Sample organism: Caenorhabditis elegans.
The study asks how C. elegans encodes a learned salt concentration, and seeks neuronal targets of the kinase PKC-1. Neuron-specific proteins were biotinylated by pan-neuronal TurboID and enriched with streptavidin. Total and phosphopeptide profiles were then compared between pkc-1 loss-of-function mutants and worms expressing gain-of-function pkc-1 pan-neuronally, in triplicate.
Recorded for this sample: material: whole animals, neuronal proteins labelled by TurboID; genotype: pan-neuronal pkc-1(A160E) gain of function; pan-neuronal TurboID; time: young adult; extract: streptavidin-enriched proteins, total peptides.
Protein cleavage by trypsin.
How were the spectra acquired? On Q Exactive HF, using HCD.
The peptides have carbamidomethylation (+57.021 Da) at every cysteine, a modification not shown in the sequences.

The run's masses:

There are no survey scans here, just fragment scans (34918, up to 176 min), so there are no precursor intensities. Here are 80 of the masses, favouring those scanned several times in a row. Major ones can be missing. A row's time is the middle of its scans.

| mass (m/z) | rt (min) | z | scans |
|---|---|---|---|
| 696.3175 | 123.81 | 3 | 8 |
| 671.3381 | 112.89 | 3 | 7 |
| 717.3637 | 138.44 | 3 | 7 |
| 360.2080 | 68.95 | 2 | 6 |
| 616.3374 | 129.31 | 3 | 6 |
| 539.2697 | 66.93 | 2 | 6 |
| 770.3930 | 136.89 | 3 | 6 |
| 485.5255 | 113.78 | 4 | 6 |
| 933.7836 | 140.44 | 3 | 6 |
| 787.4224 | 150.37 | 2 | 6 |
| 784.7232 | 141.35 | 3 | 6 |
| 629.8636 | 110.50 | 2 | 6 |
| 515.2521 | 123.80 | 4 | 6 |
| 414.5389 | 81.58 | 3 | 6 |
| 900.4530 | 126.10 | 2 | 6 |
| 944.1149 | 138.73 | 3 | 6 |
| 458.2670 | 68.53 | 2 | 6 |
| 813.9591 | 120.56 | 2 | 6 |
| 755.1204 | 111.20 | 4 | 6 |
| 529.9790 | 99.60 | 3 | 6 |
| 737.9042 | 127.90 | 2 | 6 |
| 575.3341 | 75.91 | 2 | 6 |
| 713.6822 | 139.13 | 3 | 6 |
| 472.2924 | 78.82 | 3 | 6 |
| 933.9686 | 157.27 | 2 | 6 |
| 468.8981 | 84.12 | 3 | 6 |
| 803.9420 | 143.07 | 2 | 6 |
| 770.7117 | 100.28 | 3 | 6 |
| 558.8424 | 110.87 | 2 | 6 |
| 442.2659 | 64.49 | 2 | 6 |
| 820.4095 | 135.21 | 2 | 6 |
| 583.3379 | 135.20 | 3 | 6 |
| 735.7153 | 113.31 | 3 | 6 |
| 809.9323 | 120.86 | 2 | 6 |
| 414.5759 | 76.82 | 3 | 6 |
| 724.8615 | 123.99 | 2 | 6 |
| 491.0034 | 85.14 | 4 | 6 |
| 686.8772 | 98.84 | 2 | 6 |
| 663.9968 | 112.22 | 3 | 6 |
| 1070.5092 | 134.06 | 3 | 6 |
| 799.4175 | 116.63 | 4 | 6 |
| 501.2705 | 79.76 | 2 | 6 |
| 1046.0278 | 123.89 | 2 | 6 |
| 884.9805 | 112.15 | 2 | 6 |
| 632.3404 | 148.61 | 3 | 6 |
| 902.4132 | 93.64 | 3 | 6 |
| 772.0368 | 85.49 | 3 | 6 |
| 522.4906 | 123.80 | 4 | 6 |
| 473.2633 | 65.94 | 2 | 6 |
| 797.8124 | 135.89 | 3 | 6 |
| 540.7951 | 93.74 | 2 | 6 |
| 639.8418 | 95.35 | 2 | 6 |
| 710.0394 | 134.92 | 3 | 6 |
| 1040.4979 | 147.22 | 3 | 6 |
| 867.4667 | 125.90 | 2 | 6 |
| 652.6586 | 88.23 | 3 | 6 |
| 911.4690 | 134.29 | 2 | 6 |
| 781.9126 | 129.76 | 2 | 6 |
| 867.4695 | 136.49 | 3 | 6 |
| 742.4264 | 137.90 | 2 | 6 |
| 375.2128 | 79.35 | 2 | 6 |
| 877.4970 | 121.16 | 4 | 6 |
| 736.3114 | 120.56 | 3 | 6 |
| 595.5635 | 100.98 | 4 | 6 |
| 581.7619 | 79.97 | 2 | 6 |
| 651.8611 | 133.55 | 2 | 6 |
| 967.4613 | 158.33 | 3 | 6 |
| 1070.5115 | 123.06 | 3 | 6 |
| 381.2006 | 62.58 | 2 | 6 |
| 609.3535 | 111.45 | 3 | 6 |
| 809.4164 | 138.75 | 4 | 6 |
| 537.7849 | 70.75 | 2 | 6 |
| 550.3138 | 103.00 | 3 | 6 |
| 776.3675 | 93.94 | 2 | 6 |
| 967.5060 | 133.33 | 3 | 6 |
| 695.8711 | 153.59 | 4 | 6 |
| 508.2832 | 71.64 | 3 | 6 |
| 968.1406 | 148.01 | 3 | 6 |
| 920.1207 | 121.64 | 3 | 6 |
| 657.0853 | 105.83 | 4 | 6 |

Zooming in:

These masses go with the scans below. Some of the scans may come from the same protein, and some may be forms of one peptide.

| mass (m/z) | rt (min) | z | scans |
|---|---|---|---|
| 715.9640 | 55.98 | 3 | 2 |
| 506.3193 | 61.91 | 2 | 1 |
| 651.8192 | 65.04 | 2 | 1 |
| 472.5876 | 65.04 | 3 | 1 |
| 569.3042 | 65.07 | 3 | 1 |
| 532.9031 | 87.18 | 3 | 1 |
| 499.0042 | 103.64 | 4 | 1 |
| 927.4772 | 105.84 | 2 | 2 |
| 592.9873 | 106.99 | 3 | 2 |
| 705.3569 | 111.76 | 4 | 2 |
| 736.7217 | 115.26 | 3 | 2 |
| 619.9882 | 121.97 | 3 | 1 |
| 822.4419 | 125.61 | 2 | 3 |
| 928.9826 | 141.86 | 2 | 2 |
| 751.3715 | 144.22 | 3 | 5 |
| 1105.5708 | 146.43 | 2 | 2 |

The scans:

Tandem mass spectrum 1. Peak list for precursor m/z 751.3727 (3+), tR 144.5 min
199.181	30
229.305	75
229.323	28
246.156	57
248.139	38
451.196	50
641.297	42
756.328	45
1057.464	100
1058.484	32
Proposed sequence: QFGYLILTTSAGIMDHEEAR (possible)
Ion assignments:
1057.464,y9
246.156,y2
756.328,y6
641.297,y5
248.139,a2

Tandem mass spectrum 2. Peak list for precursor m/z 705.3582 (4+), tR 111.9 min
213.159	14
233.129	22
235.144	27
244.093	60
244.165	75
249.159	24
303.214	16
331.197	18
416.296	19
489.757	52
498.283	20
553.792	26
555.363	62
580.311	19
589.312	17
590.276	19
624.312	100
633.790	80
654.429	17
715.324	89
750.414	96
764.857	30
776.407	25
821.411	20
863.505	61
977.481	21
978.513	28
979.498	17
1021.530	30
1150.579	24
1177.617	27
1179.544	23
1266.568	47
Proposed sequence: LTLHDVAIDQALVYSSDSNCAELKR (confident)
Ion assignments:
750.414,b7
715.324,y12²⁺
633.790,y11²⁺
863.505,b8
244.093,int DQ
489.757,b9²⁺
1266.568,y11
764.857,y13²⁺
978.513,b9
1177.617,b11
553.792,b10²⁺
776.407,y6
1179.544,y10
977.481,y8
821.411,y14²⁺
416.296,y3
590.276,y10²⁺
580.311,b5
589.312,b11²⁺
303.214,y2
213.159,int LV

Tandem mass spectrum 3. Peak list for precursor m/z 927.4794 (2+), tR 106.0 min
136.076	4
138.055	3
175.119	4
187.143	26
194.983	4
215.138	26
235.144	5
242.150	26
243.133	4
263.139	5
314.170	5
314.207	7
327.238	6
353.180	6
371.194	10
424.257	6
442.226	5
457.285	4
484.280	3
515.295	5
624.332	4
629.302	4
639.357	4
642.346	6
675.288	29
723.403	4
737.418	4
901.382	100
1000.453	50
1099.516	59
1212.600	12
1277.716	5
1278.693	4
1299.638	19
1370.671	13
Proposed sequence: LGALEASIVVPEPECNR (confident)
Ion assignments:
901.382,y7
1099.516,y9
1000.453,y8
675.288,y5
242.150,b3
215.138,int LE-CO
1299.638,y11
1370.671,y12
1212.600,y10
371.194,int GALE
642.346,b7
314.170,int ALE
175.119,y1
624.332,b7-H2O
737.418,b8-H2O
243.133,int LE
484.280,b5

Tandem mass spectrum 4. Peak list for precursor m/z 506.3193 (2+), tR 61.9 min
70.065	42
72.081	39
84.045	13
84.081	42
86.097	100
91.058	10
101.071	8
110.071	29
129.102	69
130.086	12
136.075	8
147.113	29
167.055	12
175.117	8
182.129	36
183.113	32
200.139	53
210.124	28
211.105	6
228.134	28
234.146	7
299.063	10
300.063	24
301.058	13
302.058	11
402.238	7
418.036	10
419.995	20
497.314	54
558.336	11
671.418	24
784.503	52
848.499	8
Proposed sequence: QVLIRPASK (confident)
Ion assignments:
86.097,L/I immonium
129.102,y1-H2O
497.314,p-H2O²⁺
200.139,a2
784.503,y7
70.065,P immonium
84.081,K-NH3 immonium
72.081,V immonium
147.113,y1
210.124,b2-H2O
228.134,b2
671.418,y6
84.045,Q-NH3 immonium
130.086,y1-NH3
558.336,y5
848.499,b8-NH3
101.071,a1
402.238,y4
234.146,y2
211.105,b2-NH3

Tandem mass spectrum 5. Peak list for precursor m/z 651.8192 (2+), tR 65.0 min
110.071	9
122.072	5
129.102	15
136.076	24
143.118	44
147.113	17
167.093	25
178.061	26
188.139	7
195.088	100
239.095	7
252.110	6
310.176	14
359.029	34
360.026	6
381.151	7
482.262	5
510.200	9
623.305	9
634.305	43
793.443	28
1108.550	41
Proposed sequence: GHGEEPLTATYK (confident)
Ion assignments:
195.088,b2
1108.550,y10
793.443,y7
167.093,a2
136.076,Y immonium
147.113,y1
129.102,y1-H2O
310.176,y2
110.071,H immonium
623.305,y11²⁺
510.200,b5
381.151,b4
252.110,b3
482.262,y4

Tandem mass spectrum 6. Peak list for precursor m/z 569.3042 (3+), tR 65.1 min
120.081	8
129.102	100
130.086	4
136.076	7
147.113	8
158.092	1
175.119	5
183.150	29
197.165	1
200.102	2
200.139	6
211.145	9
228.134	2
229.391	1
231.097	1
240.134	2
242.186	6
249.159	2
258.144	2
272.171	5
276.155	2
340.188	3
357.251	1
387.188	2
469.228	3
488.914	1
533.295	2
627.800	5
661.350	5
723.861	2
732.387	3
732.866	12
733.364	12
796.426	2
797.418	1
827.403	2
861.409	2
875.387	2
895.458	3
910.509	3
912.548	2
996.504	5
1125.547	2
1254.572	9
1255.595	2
Proposed sequence: LKPIEETYAQKEEK (confident)
Ion assignments:
129.102,y1-H2O
733.364,y12²⁺ 13C
732.866,y12²⁺
1254.572,y10
147.113,y1
136.076,Y immonium
242.186,b2
627.800,y10²⁺
996.504,y8
661.350,y5
130.086,y1-NH3
469.228,int PIEE
340.188,int PIE
732.387,y6
895.458,y7
276.155,y2
533.295,y4
723.861,y12-H2O²⁺
258.144,y2-H2O
1125.547,y9
387.188,y3-H2O
488.914,y12³⁺

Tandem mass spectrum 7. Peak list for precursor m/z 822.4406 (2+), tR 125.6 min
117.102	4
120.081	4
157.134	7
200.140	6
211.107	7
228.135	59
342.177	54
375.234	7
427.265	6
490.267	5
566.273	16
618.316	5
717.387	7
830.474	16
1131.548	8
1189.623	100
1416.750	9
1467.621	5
Proposed sequence: VQNLPFDLVQDSIR (confident)
Ion assignments:
1189.623,y10
228.135,b2
342.177,b3
830.474,y7
1416.750,y12
375.234,y3
211.107,b2-NH3
717.387,y6
200.140,a2
618.316,y5
490.267,y4
120.081,F immonium

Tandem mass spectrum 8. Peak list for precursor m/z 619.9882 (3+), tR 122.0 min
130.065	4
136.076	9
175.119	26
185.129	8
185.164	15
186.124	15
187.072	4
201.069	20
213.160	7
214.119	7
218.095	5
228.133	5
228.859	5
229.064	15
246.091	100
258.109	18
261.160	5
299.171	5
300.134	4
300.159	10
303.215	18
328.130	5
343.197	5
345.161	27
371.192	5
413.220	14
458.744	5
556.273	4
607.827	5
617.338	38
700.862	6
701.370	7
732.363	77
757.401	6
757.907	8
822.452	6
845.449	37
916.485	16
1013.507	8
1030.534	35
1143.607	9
Proposed sequence: MNVLADALNAIN[+0.9840]NAEKR (probable)
Ion assignments:
246.091,b2
732.363,y6
617.338,y5
845.449,y7
1030.534,y9
345.161,b3
175.119,y1
258.109,int ADA
303.215,y2
916.485,y8
186.124,int NV-CO
185.164,int VL-CO
229.064,b2-NH3
1143.607,y10
185.129,int LA
757.907,y14²⁺ 13C
1013.507,b10
214.119,int NV
213.160,int VL
701.370,y13²⁺ 13C
757.401,y14²⁺
700.862,y13²⁺
228.133,int LN
371.192,int LADA
218.095,a2
458.744,y8²⁺
607.827,y11²⁺
299.171,int ALN
328.130,b3-NH3
187.072,int AD

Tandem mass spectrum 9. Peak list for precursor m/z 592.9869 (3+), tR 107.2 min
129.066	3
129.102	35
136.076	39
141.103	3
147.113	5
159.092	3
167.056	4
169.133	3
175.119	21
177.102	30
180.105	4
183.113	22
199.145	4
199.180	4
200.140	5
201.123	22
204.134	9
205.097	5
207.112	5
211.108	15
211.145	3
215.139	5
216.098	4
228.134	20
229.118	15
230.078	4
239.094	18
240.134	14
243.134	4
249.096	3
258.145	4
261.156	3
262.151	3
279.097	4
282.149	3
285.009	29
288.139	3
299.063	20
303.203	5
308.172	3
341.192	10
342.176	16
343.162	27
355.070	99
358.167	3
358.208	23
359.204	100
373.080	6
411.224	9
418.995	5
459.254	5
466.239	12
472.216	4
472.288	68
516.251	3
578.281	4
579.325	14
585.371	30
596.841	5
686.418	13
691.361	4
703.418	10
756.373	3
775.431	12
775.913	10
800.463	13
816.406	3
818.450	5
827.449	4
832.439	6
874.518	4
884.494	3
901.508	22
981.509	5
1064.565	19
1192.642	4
Proposed sequence: LNDLEKYTNTLLPSR (confident)
Ion assignments:
359.204,y3
472.288,y4
136.076,Y immonium
585.371,y5
343.162,b3
901.508,y8
175.119,y1
228.134,b2
1064.565,y9
342.176,y3-NH3
229.118,int DL
211.108,b2-NH3
686.418,y6
800.463,y7
341.192,y3-H2O
832.439,y14²⁺
215.139,int TL
200.140,a2
596.841,y10²⁺
243.134,int LE
216.098,int TN
230.078,int ND
180.105,y3²⁺
211.145,int LP
262.151,y2
Probably co-isolated: LSGHALPVVVVEHQYAVLTPNK, 4+, precursor 593.58. Ions: y1 147.113, b2 201.123, b3 258.145, y2 261.156, y3 358.208, y4 459.254, b5 466.239, b6 579.325, b9 874.518

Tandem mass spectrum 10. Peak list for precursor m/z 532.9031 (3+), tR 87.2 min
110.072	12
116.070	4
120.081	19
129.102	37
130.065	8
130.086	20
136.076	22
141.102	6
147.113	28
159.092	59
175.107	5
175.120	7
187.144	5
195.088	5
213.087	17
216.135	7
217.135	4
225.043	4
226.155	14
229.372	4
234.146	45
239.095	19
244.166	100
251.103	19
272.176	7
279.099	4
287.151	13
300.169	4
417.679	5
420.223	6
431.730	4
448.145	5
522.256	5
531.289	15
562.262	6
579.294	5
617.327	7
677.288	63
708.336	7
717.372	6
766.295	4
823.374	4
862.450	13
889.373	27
Proposed sequence: FREEDPDWYDPK (confident)
Ion assignments:
244.166,y2
677.288,b5
159.092,W immonium
129.102,y1-H2O
147.113,y1
889.373,b7
136.076,Y immonium
130.086,y1-NH3
251.103,int YD-CO
120.081,F immonium
213.087,int DP
226.155,y2-H2O
287.151,b2-NH3
708.336,y5
562.262,b4
522.256,y4
279.099,int YD

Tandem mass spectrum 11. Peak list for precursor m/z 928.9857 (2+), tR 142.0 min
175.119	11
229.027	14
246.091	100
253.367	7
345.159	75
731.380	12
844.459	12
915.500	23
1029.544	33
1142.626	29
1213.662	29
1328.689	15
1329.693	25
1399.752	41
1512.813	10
Against scan 8, the neutral mass is about 0.99 Da lighter. Recurring here: that scan's b2, b3 and y1. Shifted by that mass: that scan's y6 to 731.380, y7 to 844.459, y8 to 915.500, y9 to 1029.544, y10 to 1142.626.
Proposed sequence: MNVLADALNAINNAEKR (confident)
Ion assignments:
246.091,b2
345.159,b3
1029.544,y9
1142.626,y10
1213.662,y11
915.500,y8
1328.689,y12
844.459,y7
731.380,y6
175.119,y1
1512.813,y14

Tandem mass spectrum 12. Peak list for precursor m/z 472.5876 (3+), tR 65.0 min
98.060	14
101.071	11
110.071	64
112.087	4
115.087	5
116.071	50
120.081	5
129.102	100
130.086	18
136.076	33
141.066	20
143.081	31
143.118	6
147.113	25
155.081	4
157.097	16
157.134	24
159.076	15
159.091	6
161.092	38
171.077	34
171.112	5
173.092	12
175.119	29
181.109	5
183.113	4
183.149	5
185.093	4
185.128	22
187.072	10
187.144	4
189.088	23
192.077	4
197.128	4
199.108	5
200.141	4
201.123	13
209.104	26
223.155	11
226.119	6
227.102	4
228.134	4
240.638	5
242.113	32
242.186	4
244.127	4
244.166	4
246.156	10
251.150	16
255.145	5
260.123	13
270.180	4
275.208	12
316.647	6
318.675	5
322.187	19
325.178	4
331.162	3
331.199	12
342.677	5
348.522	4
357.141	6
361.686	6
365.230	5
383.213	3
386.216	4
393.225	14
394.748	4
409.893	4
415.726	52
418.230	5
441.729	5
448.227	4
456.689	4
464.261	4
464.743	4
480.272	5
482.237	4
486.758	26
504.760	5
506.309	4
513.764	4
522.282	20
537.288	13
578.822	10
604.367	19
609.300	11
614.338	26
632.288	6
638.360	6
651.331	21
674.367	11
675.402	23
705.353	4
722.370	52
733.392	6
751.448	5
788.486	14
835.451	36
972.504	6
Proposed sequence: STALAHLANGPHAR (confident)
Ion assignments:
110.071,H immonium
722.370,y7
161.092,a2
835.451,y8
171.077,b2-H2O
242.113,b3-H2O
175.119,y1
614.338,y12²⁺
486.758,y9²⁺
189.088,b2
651.331,y6
522.282,y10²⁺
322.187,int LAH
393.225,int ALAH
537.288,y5
260.123,b3
578.822,y11²⁺
246.156,y2
361.686,y7²⁺
972.504,y9
418.230,y8²⁺
480.272,y4
240.638,y4²⁺
386.216,y11³⁺
112.087,R-NH3 immonium
705.353,y7-NH3
409.893,y12³⁺
513.764,y10-NH3²⁺
383.213,y3
Probably co-isolated: GVIATIDKK, 2+, precursor 472.79. Ions: y1 147.113, b2 157.097, b3 270.180, y2 275.208, y5 604.367, y6 675.402, y7 788.486

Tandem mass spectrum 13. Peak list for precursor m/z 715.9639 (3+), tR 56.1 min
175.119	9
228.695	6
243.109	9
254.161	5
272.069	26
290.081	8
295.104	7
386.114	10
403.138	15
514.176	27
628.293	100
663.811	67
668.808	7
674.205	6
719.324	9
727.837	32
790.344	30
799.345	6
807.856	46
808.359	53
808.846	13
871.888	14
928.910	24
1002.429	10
Proposed sequence: ECNQCQAPRPDGGSGGGGGER (probable)
Ion assignments:
628.293,y14²⁺
663.811,y15²⁺
808.359,y17²⁺ 13C
807.856,y17²⁺
727.837,y16²⁺
790.344,y10
514.176,b4-H2O
272.069,b2-H2O
928.910,y19²⁺
403.138,int CNQ
871.888,y18²⁺
1002.429,y12
386.114,b3-H2O
243.109,int NQ
175.119,y1
719.324,y16-NH3²⁺
290.081,b2
799.345,y17-NH3²⁺
674.205,b5-H2O
254.161,int PR

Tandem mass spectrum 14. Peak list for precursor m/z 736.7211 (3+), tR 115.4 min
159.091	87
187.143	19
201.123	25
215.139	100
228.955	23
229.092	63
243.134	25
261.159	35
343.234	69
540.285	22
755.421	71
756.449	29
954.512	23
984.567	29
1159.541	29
Proposed sequence: LENNIDPEWLEVDVAKPVK (probable)
Ion assignments:
215.139,a2
159.091,W immonium
755.421,y13²⁺
343.234,y3
229.092,int NN
756.449,y7
984.567,y9
243.134,b2

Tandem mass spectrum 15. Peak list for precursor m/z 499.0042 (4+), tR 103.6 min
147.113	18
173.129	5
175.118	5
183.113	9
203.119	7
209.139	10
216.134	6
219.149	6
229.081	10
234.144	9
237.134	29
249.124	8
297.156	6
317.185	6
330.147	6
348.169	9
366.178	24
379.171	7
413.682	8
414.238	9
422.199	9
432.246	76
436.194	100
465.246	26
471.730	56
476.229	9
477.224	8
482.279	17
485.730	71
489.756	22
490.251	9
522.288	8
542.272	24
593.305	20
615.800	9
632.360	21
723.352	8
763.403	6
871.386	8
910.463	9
Proposed sequence: RGFDHSGNVIFMSIPTSK (confident)
Ion assignments:
436.194,b8²⁺
432.246,y4
485.730,b9²⁺
542.272,b10²⁺
632.360,y6
147.113,y1
910.463,y8
615.800,b11²⁺
476.229,b4
414.238,y4-H2O
234.144,y2
477.224,b9-NH3²⁺
871.386,b8
379.171,b7²⁺
763.403,y7
317.185,y3-H2O
216.134,y2-H2O

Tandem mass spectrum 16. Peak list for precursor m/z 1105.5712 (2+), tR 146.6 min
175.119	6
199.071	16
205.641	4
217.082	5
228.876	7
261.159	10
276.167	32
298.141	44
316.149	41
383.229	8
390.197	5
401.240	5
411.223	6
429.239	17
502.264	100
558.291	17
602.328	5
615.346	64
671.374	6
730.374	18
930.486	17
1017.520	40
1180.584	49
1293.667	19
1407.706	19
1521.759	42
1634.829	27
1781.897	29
Proposed sequence: ESVIFLNNLYSSLDLPETR (confident)
Ion assignments:
502.264,y4
615.346,y5
1180.584,y10
298.141,b3-H2O
1521.759,y13
316.149,b3
1017.520,y9
276.167,y2
1781.897,y15
1634.829,y14
1407.706,y12
1293.667,y11
730.374,y6
429.239,b4
930.486,y8
558.291,b5-H2O
199.071,b2-H2O
261.159,int IF
411.223,b4-H2O
175.119,y1
671.374,b6-H2O
217.082,b2
401.240,a4

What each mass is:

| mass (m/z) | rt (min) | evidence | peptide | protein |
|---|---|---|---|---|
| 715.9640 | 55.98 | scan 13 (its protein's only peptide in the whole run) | ECNQCQAPRPDGGSGGGGGER | fust-1 (rests on one peptide) |
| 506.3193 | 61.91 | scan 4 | QVLIRPASK | rps-15a |
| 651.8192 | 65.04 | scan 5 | GHGEEPLTATYK | nduf-11 |
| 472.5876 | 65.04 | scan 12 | STALAHLANGPHAR | C28H8.3 |
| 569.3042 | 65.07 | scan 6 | LKPIEETYAQKEEK | C28H8.3 |
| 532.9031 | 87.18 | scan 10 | FREEDPDWYDPK | nduf-11 |
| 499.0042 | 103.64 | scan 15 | RGFDHSGNVIFMSIPTSK | C28H8.3 |
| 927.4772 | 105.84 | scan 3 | LGALEASIVVPEPECNR | F37C4.5 |
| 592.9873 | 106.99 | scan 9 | LNDLEKYTNTLLPSR | rps-15a |
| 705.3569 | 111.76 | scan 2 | LTLHDVAIDQALVYSSDSNCAELKR | F37C4.5 |
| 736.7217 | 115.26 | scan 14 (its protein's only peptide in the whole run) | LENNIDPEWLEVDVAKPVK | K Homology domain-containing protein (Q8MXD9) (rests on one peptide) |
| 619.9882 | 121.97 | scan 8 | MNVLADALNAIN[+0.9840]NAEKR | rps-15a |
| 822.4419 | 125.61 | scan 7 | VQNLPFDLVQDSIR | F37C4.5 |
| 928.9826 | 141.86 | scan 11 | MNVLADALNAINNAEKR | rps-15a |
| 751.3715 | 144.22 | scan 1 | QFGYLILTTSAGIMDHEEAR (uncertain) | rps-15a, if the peptide is right |
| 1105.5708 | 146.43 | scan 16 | ESVIFLNNLYSSLDLPETR | C28H8.3 |

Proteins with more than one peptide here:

- Scans 2, 3 and 7: 3 peptides of Protein F37C4.5 (F37C4.5, O44400). These scans cover residues 10-34, 49-62 and 279-295 of its 556 residues.
- Scans 4, 8, 9 and 11: 3 peptides of Ribosomal Protein, Small subunit (rps-15a, O17218). These scans cover residues 4-20, 24-32 and 83-97 of its 130 residues. Scan 1 may belong here too.
- Scans 5 and 10: 2 peptides of Complex I-B14.7 (nduf-11, Q17512). These scans cover residues 2-13 and 57-68 of its 327 residues.
- Scans 6, 12, 15 and 16: 4 peptides of Uncharacterized helicase C28H8.3 (C28H8.3, Q09475). These scans cover residues 183-196, 514-527, 648-666 and 1350-1367 of its 1714 residues.